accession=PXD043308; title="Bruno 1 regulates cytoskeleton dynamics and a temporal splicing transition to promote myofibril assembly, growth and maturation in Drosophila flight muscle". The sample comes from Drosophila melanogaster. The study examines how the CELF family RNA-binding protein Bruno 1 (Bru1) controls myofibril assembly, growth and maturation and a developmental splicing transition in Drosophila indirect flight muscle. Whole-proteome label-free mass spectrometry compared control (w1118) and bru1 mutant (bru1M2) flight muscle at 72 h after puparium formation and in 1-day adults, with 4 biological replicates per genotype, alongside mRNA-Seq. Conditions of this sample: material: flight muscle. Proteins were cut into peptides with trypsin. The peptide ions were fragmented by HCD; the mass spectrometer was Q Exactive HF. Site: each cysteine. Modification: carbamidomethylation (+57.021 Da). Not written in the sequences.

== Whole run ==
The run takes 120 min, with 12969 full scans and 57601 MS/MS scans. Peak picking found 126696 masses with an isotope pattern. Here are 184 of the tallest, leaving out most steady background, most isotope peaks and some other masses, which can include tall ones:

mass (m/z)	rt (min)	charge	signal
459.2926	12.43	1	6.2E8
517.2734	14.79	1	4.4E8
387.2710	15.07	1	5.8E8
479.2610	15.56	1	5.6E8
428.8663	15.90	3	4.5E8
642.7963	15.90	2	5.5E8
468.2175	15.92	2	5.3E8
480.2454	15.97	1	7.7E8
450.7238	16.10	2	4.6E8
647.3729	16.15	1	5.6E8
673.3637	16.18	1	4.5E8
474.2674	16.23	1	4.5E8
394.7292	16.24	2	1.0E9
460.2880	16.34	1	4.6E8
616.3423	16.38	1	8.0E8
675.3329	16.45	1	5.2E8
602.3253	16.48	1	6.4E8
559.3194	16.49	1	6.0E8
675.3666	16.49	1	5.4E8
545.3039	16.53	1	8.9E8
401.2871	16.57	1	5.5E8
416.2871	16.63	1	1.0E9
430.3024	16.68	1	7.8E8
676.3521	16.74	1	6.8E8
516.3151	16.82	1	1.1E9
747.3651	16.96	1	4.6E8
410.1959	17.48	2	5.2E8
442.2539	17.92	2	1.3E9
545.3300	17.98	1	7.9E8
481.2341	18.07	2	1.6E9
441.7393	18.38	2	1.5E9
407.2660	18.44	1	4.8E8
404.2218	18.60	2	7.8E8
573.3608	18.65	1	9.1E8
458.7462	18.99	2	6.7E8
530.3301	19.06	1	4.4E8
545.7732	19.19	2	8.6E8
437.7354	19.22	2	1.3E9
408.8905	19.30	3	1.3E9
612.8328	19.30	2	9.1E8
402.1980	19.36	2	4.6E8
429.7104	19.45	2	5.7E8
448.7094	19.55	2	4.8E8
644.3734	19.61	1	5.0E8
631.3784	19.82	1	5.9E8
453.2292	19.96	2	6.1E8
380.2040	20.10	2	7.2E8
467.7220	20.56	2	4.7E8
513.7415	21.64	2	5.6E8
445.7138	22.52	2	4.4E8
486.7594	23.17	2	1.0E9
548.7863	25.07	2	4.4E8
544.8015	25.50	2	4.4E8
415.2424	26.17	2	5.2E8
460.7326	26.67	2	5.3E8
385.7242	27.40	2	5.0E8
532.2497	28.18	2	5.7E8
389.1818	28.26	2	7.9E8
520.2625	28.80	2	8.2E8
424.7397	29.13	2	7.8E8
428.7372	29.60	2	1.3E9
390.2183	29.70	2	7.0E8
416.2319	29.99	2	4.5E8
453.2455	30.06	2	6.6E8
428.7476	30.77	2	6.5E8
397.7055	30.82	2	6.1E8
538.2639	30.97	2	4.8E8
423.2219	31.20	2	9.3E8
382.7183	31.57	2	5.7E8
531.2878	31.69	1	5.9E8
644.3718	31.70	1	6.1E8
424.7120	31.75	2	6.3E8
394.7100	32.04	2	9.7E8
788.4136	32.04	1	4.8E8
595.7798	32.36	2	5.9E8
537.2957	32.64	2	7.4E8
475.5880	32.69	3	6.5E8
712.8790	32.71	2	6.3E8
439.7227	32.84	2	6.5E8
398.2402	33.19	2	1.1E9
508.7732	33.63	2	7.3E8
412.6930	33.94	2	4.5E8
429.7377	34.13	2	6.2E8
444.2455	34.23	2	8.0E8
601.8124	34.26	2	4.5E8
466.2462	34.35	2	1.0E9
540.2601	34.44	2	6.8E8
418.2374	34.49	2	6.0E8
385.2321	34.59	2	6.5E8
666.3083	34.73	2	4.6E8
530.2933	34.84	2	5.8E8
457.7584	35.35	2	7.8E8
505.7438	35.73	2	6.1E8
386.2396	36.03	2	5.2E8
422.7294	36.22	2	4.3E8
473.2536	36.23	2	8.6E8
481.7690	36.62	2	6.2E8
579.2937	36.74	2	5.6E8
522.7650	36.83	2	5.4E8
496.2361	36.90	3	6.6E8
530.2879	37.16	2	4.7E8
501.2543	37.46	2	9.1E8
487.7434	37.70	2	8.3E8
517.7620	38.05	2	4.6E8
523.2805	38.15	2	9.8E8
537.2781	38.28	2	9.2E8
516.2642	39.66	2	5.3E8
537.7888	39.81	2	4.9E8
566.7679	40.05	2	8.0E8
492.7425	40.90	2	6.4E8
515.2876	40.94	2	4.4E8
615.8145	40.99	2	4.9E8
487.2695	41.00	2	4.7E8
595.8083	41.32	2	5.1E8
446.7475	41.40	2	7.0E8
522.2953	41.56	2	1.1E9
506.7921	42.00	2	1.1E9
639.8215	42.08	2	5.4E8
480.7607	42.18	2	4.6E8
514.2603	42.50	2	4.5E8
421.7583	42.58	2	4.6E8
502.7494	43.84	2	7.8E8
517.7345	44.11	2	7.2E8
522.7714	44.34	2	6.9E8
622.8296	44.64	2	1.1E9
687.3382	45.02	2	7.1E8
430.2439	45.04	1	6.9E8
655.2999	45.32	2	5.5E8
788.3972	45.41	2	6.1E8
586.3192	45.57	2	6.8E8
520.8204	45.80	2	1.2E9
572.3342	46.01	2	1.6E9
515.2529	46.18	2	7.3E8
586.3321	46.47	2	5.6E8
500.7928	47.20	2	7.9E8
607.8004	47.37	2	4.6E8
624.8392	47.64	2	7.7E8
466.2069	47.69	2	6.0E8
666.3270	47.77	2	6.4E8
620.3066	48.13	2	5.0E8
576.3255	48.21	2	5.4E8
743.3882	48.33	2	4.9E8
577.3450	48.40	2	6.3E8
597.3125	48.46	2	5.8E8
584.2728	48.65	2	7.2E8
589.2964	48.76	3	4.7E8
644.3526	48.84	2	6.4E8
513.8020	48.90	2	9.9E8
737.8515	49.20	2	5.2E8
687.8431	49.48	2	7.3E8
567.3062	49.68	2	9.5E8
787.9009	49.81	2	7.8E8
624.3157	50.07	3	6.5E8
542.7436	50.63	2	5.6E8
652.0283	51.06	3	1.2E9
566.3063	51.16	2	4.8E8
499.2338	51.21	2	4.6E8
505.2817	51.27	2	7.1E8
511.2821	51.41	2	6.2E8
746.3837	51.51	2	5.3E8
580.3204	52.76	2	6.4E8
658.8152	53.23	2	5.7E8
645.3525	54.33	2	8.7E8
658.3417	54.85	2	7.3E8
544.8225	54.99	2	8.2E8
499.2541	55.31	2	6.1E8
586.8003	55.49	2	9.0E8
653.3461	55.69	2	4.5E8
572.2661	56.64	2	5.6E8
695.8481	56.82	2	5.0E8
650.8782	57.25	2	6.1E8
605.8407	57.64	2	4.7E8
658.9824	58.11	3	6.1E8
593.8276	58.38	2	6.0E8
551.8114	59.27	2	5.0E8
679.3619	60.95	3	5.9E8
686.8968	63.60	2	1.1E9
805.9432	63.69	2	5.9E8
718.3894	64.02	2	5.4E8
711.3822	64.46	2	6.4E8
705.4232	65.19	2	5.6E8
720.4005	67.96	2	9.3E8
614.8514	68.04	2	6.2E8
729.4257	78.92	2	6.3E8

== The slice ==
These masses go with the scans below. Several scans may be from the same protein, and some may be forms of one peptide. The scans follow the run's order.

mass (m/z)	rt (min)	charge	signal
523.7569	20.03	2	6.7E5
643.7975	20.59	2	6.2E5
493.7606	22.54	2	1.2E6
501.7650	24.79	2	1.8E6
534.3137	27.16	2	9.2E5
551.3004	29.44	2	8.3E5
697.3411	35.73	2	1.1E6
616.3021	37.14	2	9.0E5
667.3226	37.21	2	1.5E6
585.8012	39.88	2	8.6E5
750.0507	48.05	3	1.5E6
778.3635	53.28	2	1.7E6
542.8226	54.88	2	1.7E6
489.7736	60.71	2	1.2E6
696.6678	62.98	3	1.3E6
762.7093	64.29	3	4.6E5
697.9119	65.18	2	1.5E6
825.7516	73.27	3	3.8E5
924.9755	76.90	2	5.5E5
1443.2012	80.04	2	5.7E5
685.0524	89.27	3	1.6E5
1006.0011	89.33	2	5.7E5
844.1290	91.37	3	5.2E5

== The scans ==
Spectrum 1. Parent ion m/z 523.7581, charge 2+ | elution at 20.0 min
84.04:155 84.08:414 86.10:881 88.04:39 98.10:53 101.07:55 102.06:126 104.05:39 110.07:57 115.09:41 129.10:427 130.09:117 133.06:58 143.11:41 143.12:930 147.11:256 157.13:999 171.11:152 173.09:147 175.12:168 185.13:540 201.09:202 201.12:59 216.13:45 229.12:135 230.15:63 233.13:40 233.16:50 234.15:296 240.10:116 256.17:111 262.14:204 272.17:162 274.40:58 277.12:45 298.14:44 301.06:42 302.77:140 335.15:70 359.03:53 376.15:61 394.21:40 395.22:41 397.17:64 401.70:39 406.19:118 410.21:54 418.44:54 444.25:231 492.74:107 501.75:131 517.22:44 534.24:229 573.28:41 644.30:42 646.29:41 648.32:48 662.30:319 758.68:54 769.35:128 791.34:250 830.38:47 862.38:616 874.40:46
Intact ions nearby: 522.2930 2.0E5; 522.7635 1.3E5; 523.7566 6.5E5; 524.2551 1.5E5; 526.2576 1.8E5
Peptide: ALAEQQACR [0.99]
Identified fragments: 175.12: y1, 335.15: y2, 406.19: y3, 534.24: y4, 662.30: y5, 791.34: y6, 862.38: y7, 185.13: b2, 256.17: b3, 517.22: y4-NH3, 157.13: a2, 173.09: internal AE-CO, 201.09: internal AE, 84.04: imm E-H2O, 86.10: imm L/I, 101.07: imm Q, 102.06: imm E

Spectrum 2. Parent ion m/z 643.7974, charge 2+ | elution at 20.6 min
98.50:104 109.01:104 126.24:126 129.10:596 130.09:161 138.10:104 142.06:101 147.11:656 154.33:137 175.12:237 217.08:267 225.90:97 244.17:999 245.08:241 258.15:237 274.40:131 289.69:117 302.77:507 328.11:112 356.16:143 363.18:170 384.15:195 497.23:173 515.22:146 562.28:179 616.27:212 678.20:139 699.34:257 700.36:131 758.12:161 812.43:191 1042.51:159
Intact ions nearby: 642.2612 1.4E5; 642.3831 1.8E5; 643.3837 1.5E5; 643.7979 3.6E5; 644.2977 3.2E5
Peptide: DETELHQASEK [0.99]
Identified fragments: 147.11: y1, 363.18: y3, 562.28: y5, 699.34: y6, 812.43: y7, 1042.51: y9, 245.08: b2, 129.10: y1-H2O, 130.09: y1-NH3, 258.15: y2-H2O, 328.11: b3-H2O, 217.08: a2

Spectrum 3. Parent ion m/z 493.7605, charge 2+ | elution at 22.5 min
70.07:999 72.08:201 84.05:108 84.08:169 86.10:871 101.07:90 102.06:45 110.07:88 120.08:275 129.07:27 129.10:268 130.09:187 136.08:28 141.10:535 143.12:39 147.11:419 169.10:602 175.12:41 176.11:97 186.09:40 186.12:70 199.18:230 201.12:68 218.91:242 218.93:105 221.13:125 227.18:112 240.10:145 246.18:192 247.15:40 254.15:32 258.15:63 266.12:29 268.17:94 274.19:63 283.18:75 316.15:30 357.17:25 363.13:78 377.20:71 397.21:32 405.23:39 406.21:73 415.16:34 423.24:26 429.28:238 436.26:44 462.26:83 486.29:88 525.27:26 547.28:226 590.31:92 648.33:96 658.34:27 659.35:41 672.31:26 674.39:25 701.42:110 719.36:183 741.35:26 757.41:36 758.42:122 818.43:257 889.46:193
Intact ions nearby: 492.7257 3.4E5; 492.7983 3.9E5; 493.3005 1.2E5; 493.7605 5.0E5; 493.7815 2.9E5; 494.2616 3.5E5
Peptide: PAVEQSEVK [0.99]
Identified fragments: 147.11: y1, 246.18: y2, 462.26: y4, 590.31: y5, 719.36: y6, 818.43: y7, 889.46: y8, 169.10: b2, 268.17: b3, 397.21: b4, 525.27: b5, 741.35: b7, 129.10: y1-H2O, 130.09: y1-NH3, 141.10: a2, 316.15: internal SEV, 357.17: internal VEQ, 70.07: imm P, 72.08: imm V, 84.05: imm E-H2O, 84.08: imm K-NH3, 101.07: imm Q, 102.06: imm E

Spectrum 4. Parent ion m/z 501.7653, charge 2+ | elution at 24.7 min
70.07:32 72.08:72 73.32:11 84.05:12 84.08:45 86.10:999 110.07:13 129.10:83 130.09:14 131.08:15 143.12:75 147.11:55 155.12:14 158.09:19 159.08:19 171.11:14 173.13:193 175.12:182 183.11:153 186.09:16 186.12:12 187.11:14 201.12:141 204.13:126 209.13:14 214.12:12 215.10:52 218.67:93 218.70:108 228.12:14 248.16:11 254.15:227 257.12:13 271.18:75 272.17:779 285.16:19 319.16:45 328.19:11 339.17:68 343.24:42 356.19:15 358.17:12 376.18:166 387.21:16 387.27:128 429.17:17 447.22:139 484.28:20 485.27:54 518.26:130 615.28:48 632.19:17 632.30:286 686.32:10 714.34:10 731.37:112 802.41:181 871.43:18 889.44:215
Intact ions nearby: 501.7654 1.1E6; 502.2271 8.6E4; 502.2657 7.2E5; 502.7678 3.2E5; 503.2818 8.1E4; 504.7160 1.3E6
Peptide: KEINDIDR [0.90]
Identified fragments: 175.12: y1, 518.26: y4, 632.30: y5, 485.27: b4, 158.09: y1-NH3, 615.28: y5-NH3, 343.24: a3, 84.05: imm E-H2O, 84.08: imm K-NH3, 86.10: imm L/I

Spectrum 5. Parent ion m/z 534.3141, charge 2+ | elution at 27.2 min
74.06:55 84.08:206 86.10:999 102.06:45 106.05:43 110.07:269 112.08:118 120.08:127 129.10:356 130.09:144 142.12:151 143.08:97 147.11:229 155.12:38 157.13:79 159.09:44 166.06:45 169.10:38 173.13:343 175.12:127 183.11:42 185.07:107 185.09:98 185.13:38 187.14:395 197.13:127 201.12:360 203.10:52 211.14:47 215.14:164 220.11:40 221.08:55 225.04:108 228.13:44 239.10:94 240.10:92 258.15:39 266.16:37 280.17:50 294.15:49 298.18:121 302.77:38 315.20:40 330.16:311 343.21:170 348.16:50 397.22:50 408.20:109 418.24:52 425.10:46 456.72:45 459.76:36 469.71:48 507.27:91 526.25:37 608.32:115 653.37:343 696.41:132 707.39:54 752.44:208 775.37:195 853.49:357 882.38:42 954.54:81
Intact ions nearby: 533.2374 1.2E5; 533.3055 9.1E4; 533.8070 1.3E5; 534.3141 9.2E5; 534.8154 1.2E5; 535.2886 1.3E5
Peptide: ITTVGNHVVK [0.99]
Identified fragments: 147.11: y1, 653.37: y6, 752.44: y7, 853.49: y8, 954.54: y9, 215.14: b2, 129.10: y1-H2O, 130.09: y1-NH3, 418.24: y8-H2O 2+, 197.13: b2-H2O, 298.18: b3-H2O, 187.14: a2, 173.13: internal TV-CO, 183.11: internal TV-H2O, 185.09: internal TT-H2O, 201.12: internal TV, 203.10: internal TT, 258.15: internal TVG, 408.20: internal VGNH, 74.06: imm T, 84.08: imm K-NH3, 86.10: imm L/I, 110.07: imm H

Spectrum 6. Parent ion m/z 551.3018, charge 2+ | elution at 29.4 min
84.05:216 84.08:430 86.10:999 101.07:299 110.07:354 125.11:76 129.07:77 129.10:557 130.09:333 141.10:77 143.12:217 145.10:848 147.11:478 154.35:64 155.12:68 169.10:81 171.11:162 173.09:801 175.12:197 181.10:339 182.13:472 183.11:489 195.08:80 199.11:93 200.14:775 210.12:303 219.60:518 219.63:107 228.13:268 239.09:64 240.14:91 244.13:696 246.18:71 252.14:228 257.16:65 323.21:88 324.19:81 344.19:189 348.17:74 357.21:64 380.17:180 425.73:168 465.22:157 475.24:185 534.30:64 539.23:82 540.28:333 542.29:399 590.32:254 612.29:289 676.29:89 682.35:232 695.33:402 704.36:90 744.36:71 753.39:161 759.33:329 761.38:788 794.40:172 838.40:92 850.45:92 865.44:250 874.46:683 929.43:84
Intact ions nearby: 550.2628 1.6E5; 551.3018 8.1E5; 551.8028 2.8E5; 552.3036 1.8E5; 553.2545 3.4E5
Peptide: QVLGNSEQVK [0.99]
Identified fragments: 147.11: y1, 246.18: y2, 590.32: y5, 704.36: y6, 761.38: y7, 874.46: y8, 228.13: b2, 129.10: y1-H2O, 130.09: y1-NH3, 357.21: y3-NH3, 744.36: y7-NH3, 210.12: b2-H2O, 323.21: b3-H2O, 324.19: b3-NH3, 838.40: b8-H2O, 101.07: a1, 200.14: a2, 542.29: precursor-H2O 2+, 84.05: imm E-H2O, 84.08: imm K-NH3, 86.10: imm L/I

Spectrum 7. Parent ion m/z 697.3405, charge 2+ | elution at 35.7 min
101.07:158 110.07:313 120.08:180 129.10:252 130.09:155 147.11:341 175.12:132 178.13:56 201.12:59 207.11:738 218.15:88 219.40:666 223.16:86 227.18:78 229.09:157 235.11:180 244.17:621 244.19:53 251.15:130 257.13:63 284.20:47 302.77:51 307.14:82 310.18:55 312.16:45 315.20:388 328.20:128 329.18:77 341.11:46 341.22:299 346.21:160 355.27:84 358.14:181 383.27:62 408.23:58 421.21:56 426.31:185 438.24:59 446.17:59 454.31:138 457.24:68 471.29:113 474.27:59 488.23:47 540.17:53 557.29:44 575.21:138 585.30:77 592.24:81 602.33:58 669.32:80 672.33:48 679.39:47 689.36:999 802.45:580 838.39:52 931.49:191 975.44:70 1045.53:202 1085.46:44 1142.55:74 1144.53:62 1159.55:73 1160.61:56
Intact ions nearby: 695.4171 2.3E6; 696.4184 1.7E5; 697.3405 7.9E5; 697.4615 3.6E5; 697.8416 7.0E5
Peptide: SFNNEISQQQAK [0.99]
Identified fragments: 147.11: y1, 218.15: y2, 346.21: y3, 474.27: y4, 602.33: y5, 689.36: y6, 802.45: y7, 931.49: y8, 1045.53: y9, 235.11: b2, 592.24: b5, 129.10: y1-H2O, 130.09: y1-NH3, 201.12: y2-NH3, 328.20: y3-H2O, 329.18: y3-NH3, 457.24: y4-NH3, 585.30: y5-NH3, 672.33: y6-NH3, 1142.55: y10-NH3, 446.17: b4-NH3, 575.21: b5-NH3, 207.11: a2, 229.09: internal NN, 257.13: internal QQ, 358.14: internal NNE, 101.07: imm Q, 120.08: imm F

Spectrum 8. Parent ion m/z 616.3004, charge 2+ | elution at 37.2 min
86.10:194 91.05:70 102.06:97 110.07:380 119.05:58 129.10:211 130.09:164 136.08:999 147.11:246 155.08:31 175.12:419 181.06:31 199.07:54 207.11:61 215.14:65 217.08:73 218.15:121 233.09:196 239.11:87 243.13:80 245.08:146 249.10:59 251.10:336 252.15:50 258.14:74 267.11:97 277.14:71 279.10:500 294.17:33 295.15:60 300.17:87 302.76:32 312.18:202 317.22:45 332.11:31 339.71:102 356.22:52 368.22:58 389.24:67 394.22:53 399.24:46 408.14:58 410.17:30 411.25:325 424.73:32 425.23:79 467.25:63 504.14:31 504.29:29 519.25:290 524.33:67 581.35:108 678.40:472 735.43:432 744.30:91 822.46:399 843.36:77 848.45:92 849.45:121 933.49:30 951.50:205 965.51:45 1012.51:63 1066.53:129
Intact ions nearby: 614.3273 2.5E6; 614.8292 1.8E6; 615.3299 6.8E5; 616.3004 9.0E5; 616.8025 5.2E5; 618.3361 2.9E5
Peptide: HEAYDQVLEK [0.90]
Identified fragments: 147.11: y1, 389.24: y3, 267.11: b2, 744.30: b6, 843.36: b7, 129.10: y1-H2O, 130.09: y1-NH3, 258.14: y2-H2O, 300.17: y5-NH3 2+, 249.10: b2-H2O, 239.11: a2, 86.10: imm L/I, 102.06: imm E, 110.07: imm H, 136.08: imm Y

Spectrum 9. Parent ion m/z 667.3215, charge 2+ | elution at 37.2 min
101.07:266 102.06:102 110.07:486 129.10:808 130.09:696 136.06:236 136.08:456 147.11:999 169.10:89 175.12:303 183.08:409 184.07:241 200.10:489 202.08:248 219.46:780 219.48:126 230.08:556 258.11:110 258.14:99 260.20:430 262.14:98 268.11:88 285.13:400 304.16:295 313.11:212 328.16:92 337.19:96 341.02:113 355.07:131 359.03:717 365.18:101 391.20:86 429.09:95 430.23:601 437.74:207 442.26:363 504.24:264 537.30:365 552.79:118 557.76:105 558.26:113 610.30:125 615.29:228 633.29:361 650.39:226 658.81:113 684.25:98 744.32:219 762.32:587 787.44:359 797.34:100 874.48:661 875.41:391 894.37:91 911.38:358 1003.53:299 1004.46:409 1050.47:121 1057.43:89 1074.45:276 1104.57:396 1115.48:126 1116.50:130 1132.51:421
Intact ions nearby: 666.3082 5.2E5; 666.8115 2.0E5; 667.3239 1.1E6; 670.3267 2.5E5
Peptide: NDTESHLNYLK [0.99]
Identified fragments: 147.11: y1, 260.20: y2, 537.30: y4, 650.39: y5, 787.44: y6, 874.48: y7, 437.74: y7 2+, 1003.53: y8, 1104.57: y9, 552.79: y9 2+, 610.30: y10 2+, 230.08: b2, 684.25: b6, 797.34: b7, 911.38: b8, 1074.45: b9, 129.10: y1-H2O, 130.09: y1-NH3, 313.11: b3-H2O, 894.37: b8-NH3, 1057.43: b9-NH3, 202.08: a2, 658.81: precursor-NH3 2+, 391.20: internal LNY, 102.06: imm E, 110.07: imm H, 136.08: imm Y

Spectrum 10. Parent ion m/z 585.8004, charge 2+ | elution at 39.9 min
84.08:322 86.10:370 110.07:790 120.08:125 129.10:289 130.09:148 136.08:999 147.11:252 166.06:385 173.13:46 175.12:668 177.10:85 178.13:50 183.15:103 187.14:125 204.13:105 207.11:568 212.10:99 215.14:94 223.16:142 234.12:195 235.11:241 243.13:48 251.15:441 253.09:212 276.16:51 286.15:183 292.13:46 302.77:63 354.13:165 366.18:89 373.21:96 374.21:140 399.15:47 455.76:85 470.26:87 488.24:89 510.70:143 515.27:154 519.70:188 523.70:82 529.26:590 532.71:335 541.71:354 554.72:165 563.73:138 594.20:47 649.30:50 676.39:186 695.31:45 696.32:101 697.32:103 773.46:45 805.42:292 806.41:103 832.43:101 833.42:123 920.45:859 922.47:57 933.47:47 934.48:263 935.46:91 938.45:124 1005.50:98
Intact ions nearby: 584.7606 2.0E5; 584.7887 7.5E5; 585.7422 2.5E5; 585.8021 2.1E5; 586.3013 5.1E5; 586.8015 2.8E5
Peptide: IHDEGSLLMR [0.99]
Identified fragments: 175.12: y1, 676.39: y6, 805.42: y7, 920.45: y8, 529.26: y9 2+, 251.15: b2, 366.18: b3, 223.16: a2, 86.10: imm L/I, 110.07: imm H

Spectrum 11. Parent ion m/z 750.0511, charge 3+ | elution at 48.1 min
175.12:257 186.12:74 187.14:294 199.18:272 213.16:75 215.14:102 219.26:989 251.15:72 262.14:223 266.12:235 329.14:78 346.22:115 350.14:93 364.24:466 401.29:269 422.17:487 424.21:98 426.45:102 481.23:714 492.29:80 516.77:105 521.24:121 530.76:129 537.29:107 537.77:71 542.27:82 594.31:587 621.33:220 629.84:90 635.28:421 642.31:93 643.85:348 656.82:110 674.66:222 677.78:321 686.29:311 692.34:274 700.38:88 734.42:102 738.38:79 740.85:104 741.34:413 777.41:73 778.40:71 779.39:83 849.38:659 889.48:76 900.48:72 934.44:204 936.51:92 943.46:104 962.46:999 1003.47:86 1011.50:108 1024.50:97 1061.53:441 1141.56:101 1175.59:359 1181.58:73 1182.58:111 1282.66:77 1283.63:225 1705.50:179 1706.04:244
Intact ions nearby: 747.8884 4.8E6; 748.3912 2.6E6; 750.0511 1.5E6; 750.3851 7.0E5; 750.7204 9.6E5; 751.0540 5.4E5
Peptide: LLHQEITTHNVLVDNVCDK [0.99]
Identified fragments: 262.14: y2, 422.17: y3, 521.24: y4, 635.28: y5, 849.38: y7, 962.46: y8, 1061.53: y9, 1175.59: y10, 656.82: y11 2+, 1011.50: y17 2+, 674.66: y17 3+, 364.24: b3, 492.29: b4, 621.33: b5, 734.42: b6, 936.51: b8, 537.29: b9 2+, 594.31: b10 2+, 643.85: b11 2+, 700.38: b12 2+, 934.44: y16-NH3 2+, 346.22: b3-H2O, 199.18: a2, 187.14: internal IT-CO, 213.16: internal VL, 215.14: internal IT, 251.15: internal LH, 266.12: internal HQ, 329.14: internal VDN

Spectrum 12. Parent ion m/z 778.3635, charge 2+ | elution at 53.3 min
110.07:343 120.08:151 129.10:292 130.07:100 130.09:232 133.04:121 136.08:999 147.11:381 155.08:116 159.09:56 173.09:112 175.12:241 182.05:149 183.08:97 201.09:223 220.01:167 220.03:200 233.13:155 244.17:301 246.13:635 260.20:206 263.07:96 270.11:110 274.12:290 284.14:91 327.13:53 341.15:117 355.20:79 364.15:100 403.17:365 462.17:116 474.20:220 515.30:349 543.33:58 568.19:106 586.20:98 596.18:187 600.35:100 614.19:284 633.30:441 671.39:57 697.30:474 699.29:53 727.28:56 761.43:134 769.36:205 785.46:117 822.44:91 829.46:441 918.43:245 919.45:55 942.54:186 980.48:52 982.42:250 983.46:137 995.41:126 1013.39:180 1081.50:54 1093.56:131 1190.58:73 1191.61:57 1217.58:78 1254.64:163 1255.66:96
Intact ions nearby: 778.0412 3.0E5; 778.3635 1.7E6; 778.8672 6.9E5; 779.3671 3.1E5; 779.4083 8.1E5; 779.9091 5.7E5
Peptide: DM(+15.99)QALQDSFDQIK as its M+1 isotope [0.55]
Identified fragments: 147.11: y1, 260.20: y2, 980.48: y8, 1093.56: y9, 263.07: b2, 462.17: b4, 129.10: y1-H2O, 130.09: y1-NH3, 327.13: b3-CH4SO, 769.36: precursor-NH3 2+, 120.08: imm F

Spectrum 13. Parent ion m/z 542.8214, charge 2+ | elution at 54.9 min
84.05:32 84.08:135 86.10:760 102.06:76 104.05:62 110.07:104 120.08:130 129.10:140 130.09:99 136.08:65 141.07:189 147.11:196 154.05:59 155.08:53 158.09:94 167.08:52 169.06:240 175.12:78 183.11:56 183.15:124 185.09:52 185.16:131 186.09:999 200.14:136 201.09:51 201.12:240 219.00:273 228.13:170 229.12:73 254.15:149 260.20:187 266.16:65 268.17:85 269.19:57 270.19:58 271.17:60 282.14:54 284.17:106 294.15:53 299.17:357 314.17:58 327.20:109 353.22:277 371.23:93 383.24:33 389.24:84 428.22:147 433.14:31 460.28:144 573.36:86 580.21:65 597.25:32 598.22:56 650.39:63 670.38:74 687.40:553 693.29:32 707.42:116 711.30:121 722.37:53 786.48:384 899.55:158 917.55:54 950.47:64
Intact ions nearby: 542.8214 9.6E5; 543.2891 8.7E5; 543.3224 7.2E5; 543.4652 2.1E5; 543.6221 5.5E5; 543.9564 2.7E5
Peptide: ANLVNLAELK [0.99]
Identified fragments: 147.11: y1, 260.20: y2, 389.24: y3, 460.28: y4, 573.36: y5, 687.40: y6, 786.48: y7, 899.55: y8, 186.09: b2, 299.17: b3, 129.10: y1-H2O, 130.09: y1-NH3, 371.23: y3-H2O, 670.38: y6-NH3, 169.06: b2-NH3, 282.14: b3-NH3, 158.09: a2, 271.17: a3, 200.14: internal NL-CO, 201.09: internal AE, 228.13: internal NL, 314.17: internal LAE, 327.20: internal NLV, 428.22: internal NLAE, 84.05: imm E-H2O, 84.08: imm K-NH3, 86.10: imm L/I, 102.06: imm E

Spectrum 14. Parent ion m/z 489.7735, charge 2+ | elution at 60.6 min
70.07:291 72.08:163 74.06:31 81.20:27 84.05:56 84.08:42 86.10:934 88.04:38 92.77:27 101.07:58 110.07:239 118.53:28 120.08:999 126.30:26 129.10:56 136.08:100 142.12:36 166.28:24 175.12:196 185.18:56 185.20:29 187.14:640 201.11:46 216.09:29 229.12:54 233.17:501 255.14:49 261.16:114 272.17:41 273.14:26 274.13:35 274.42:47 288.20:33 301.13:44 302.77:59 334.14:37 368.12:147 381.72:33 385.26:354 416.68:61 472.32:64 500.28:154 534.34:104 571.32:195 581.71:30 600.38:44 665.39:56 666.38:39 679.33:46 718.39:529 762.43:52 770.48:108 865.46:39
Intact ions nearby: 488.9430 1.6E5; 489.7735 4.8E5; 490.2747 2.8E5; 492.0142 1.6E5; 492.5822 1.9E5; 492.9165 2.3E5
Peptide: LFFADLPR [0.99]
Identified fragments: 175.12: y1, 272.17: y2, 385.26: y3, 500.28: y4, 571.32: y5, 718.39: y6, 865.46: y7, 261.16: b2, 255.14: y2-NH3, 233.17: a2, 229.12: internal DL, 334.14: internal FAD, 70.07: imm P, 86.10: imm L/I, 88.04: imm D, 120.08: imm F

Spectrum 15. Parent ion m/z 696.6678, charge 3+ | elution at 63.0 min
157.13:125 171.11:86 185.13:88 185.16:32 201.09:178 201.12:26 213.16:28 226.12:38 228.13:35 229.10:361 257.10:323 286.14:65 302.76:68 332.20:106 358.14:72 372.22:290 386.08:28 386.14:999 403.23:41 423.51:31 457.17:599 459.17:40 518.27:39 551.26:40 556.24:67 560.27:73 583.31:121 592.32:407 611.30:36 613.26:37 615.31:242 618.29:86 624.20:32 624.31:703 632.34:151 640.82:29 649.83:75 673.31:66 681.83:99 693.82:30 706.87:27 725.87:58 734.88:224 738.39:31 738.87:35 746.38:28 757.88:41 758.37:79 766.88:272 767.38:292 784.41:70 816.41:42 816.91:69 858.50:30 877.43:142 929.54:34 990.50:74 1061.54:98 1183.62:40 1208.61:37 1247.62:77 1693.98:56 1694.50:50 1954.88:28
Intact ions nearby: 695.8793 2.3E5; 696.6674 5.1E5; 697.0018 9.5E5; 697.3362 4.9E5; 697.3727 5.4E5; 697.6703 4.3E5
Peptide: no peptide assigned

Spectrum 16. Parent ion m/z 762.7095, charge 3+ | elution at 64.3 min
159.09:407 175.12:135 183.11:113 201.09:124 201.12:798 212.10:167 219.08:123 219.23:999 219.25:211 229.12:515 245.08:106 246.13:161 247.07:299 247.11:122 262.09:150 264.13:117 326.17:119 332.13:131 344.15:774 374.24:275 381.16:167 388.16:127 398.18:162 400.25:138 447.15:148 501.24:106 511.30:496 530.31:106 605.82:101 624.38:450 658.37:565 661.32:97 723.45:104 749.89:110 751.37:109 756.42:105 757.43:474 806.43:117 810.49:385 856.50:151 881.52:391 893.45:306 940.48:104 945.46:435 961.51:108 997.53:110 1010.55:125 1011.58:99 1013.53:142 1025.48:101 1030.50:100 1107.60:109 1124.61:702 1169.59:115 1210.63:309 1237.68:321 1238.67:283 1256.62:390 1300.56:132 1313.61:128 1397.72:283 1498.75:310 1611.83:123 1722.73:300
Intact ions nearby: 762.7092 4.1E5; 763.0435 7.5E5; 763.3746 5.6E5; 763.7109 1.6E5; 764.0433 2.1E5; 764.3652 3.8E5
Peptide: VEDMAELTCLNEASVLHNIK [0.99]
Identified fragments: 374.24: y3, 511.30: y4, 624.38: y5, 723.45: y6, 810.49: y7, 881.52: y8, 1010.55: y9, 1124.61: y10, 1237.68: y11, 1397.72: y12, 1498.75: y13, 749.89: y13 2+, 1611.83: y14, 806.43: y14 2+, 229.12: b2, 344.15: b3, 1107.60: y10-NH3, 201.12: a2, 201.09: internal AE, 219.08: internal DM-CO, 245.08: internal ED, 247.07: internal DM, 262.09: internal TC, 332.13: internal MAE, 388.16: internal CLN, 447.15: internal EDMA

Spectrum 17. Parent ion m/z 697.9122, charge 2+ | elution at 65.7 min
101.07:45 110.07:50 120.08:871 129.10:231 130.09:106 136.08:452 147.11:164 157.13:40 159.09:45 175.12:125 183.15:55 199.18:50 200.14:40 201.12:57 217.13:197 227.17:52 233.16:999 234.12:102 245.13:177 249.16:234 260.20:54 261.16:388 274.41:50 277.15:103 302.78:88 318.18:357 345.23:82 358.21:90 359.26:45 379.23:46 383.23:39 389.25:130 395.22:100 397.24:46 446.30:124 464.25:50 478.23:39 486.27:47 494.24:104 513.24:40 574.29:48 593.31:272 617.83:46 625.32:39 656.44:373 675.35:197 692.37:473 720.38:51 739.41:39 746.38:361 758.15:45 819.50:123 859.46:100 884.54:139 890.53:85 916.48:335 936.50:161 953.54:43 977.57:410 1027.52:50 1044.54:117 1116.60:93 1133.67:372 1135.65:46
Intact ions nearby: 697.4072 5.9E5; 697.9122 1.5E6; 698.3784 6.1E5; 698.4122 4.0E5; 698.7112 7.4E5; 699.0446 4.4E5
Peptide: FIGVSAYPISVLK as its M+1 isotope [0.99]
Identified fragments: 147.11: y1, 260.20: y2, 359.26: y3, 446.30: y4, 656.44: y6, 819.50: y7, 890.53: y8, 977.57: y9, 1133.67: y11, 261.16: b2, 318.18: b3, 129.10: y1-H2O, 130.09: y1-NH3, 486.27: b5-H2O, 1116.60: b11-H2O, 233.16: a2, 201.12: internal IS, 397.24: internal PISV, 120.08: imm F, 136.08: imm Y

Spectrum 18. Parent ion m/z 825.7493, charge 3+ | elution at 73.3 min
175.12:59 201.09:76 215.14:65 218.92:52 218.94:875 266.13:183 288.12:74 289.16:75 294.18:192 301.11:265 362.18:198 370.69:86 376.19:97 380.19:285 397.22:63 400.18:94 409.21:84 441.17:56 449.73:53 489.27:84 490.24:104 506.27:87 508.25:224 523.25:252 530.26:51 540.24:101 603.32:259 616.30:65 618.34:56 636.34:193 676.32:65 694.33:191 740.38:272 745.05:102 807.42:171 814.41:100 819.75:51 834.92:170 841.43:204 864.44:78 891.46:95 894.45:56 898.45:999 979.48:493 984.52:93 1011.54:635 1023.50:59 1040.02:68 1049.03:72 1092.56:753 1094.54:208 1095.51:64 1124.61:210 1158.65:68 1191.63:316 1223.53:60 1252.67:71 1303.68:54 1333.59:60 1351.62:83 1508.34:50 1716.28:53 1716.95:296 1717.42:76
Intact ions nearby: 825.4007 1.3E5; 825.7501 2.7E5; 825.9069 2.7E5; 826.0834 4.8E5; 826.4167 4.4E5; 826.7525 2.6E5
Peptide: EIHQWLSEAEQLLGTHNLSGGR [0.99]
Identified fragments: 175.12: y1, 289.16: y3, 376.19: y4, 489.27: y5, 603.32: y6, 740.38: y7, 370.69: y7 2+, 841.43: y8, 898.45: y9, 449.73: y9 2+, 1011.54: y10, 506.27: y10 2+, 1124.61: y11, 1252.67: y12, 834.92: y16 2+, 891.46: y17 2+, 984.52: y18 2+, 380.19: b3, 508.25: b4, 694.33: b5, 807.42: b6, 894.45: b7, 1023.50: b8, 1094.54: b9, 1351.62: b11, 676.32: b11 2+, 618.34: y12-NH3 2+, 1040.02: y19-NH3 2+, 362.18: b3-H2O, 490.24: b4-H2O, 215.14: a2, 819.75: precursor-H2O 3+, 201.09: internal EA, 266.13: internal HQ, 288.12: internal SEA

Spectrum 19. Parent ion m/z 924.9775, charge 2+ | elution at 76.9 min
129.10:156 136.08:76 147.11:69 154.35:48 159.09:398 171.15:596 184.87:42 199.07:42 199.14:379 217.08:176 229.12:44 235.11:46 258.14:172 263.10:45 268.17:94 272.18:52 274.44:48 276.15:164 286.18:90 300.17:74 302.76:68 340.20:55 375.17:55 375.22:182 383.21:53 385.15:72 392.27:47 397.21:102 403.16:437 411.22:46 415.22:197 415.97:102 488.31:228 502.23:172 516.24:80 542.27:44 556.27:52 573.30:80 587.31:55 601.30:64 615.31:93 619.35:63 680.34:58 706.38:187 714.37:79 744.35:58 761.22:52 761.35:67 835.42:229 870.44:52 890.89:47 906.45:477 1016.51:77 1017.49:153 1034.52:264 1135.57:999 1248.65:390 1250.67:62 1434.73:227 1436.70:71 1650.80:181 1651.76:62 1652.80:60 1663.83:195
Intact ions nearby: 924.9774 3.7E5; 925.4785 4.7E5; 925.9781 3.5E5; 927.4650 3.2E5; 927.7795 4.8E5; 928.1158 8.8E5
Peptide: VVSEWLTQAESMLVEK [0.99]
Identified fragments: 147.11: y1, 276.15: y2, 375.22: y3, 488.31: y4, 619.35: y5, 706.38: y6, 835.42: y7, 906.45: y8, 1034.52: y9, 1135.57: y10, 1248.65: y11, 1434.73: y12, 1650.80: y14, 199.14: b2, 286.18: b3, 415.22: b4, 601.30: b5, 714.37: b6, 129.10: y1-H2O, 258.14: y2-H2O, 1016.51: y9-H2O, 1017.49: y9-NH3, 268.17: b3-H2O, 397.21: b4-H2O, 171.15: a2, 199.07: internal SE-H2O, 217.08: internal SE, 229.12: internal VE, 272.18: internal WL-CO, 300.17: internal WL, 385.15: internal SEW-H2O, 403.16: internal SEW, 502.23: internal VSEW, 516.24: internal SEWL, 159.09: imm W

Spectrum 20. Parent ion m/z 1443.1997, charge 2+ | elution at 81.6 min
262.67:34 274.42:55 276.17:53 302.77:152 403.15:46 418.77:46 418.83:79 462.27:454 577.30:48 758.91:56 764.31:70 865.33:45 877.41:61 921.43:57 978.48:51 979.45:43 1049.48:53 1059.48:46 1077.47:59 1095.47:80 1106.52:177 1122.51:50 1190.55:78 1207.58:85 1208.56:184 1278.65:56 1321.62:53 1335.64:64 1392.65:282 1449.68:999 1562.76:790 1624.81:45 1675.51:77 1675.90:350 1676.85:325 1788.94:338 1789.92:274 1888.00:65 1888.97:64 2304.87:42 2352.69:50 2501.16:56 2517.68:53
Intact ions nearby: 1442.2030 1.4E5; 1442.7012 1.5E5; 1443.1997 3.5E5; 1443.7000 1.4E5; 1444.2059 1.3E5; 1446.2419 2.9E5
Peptide: unidentified

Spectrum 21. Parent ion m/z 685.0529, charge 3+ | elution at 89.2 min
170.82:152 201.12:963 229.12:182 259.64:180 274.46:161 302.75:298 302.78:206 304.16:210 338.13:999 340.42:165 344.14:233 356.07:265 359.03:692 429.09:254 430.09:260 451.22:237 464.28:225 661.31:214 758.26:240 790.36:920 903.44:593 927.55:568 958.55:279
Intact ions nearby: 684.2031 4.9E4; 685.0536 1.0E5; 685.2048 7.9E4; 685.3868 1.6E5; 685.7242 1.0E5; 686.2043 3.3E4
Peptide: DLDIVINETLPTLEQLVK [0.60]
Identified fragments: 927.55: y8, 464.28: y8 2+, 229.12: b2, 344.14: b3, 201.12: a2

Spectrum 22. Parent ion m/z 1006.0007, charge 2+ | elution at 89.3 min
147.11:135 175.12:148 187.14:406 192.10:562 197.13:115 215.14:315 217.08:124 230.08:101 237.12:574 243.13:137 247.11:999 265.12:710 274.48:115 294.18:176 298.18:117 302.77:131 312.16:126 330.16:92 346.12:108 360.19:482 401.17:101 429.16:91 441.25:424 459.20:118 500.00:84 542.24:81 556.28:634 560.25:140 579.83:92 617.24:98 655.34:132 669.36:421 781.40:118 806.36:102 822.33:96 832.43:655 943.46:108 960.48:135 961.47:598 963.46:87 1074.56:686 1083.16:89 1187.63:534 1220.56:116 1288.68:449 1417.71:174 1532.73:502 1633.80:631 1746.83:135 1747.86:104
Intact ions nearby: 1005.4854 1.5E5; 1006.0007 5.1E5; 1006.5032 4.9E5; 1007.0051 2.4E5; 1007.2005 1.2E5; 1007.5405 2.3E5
Peptide: YTLTDETLLEYLDFFK [0.99]
Identified fragments: 147.11: y1, 294.18: y2, 441.25: y3, 556.28: y4, 669.36: y5, 832.43: y6, 961.47: y7, 1074.56: y8, 1187.63: y9, 1288.68: y10, 1417.71: y11, 1532.73: y12, 1633.80: y13, 265.12: b2, 943.46: y7-H2O, 247.11: b2-H2O, 360.19: b3-H2O, 806.36: b7-H2O, 237.12: a2, 187.14: internal TL-CO, 197.13: internal TL-H2O, 215.14: internal TL, 217.08: internal TD, 243.13: internal LE, 346.12: internal TDE

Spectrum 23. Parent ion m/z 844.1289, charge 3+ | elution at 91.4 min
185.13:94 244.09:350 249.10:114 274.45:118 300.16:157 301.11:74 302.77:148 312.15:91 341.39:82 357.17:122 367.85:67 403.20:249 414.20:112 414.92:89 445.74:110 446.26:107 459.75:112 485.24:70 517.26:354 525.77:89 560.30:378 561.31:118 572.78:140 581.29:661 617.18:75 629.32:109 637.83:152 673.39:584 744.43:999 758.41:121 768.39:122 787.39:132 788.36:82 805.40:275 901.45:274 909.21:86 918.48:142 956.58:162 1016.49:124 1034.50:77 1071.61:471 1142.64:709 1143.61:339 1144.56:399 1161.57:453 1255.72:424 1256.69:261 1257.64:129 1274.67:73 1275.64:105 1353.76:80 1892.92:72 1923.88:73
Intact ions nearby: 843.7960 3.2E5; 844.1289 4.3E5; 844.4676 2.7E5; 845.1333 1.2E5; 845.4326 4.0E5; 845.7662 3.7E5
Peptide: QHPTLNNIDQIIADLVALNDALK as its M+1 isotope [0.99]
Identified fragments: 446.26: y4, 560.30: y5, 673.39: y6, 744.43: y7, 956.58: y9, 1071.61: y10, 1142.64: y11, 1255.72: y12, 805.40: b7, 403.20: b7 2+, 918.48: b8, 459.75: b8 2+, 517.26: b9 2+, 1161.57: b10, 581.29: b10 2+, 1274.67: b11, 637.83: b11 2+, 787.39: b14 2+, 249.10: b2-NH3, 788.36: b7-NH3, 901.45: b8-NH3, 1016.49: b9-NH3, 572.78: b10-NH3 2+, 1257.64: b11-NH3, 629.32: b11-NH3 2+, 185.13: internal IA, 244.09: internal DQ, 300.16: internal IAD, 301.11: internal NDA, 357.17: internal IDQ, 414.20: internal ALND

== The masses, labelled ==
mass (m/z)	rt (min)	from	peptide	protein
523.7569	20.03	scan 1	ALAEQQACR	a variant or close relative of Msp300
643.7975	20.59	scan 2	DETELHQASEK	Msp300
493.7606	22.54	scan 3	PAVEQSEVK	Msp300
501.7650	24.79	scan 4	KEINDIDR	Msp300
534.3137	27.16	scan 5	ITTVGNHVVK	Msp300
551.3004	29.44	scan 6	QVLGNSEQVK	Msp300
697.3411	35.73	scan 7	SFNNEISQQQAK	Msp300
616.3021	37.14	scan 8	HEAYDQVLEK	Msp300
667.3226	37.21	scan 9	NDTESHLNYLK	Msp300
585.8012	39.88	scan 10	IHDEGSLLMR	Msp300
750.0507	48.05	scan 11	LLHQEITTHNVLVDNVCDK	Msp300
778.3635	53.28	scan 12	DM(+15.99)QALQDSFDQIK as its M+1 isotope (uncertain)	Msp300, if the peptide is right
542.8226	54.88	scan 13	ANLVNLAELK	Msp300
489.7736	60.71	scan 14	LFFADLPR	Msp300
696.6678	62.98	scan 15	unknown	-
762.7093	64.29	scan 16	VEDMAELTCLNEASVLHNIK	zip
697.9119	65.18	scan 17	FIGVSAYPISVLK as its M+1 isotope	IP11040p (Q9VGF3)
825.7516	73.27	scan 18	EIHQWLSEAEQLLGTHNLSGGR	Msp300
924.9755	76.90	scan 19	VVSEWLTQAESMLVEK	Msp300
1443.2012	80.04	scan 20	unknown	-
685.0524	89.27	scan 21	DLDIVINETLPTLEQLVK (uncertain)	IP11040p (Q9VGF3), if the peptide is right
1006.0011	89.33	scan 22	YTLTDETLLEYLDFFK	IP11040p (Q9VGF3)
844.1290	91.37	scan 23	QHPTLNNIDQIIADLVALNDALK as its M+1 isotope	Msp300

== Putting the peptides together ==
- Scans 1, 2, 3, 4, 5, 6, 7, 8, 9, 10, 11, 13, 14, 18, 19 and 23: 16 peptides of Muscle-specific protein 300 kDa (Msp300, M9MRD1) or of its close relatives. Scan 12 may belong here too.
- Scans 17 and 22: 2 peptides of IP11040p (Dmel\CG18547, Q9VGF3). These scans cover residues 173-185 and 204-219 of its 345 residues. Scan 21 may belong here too.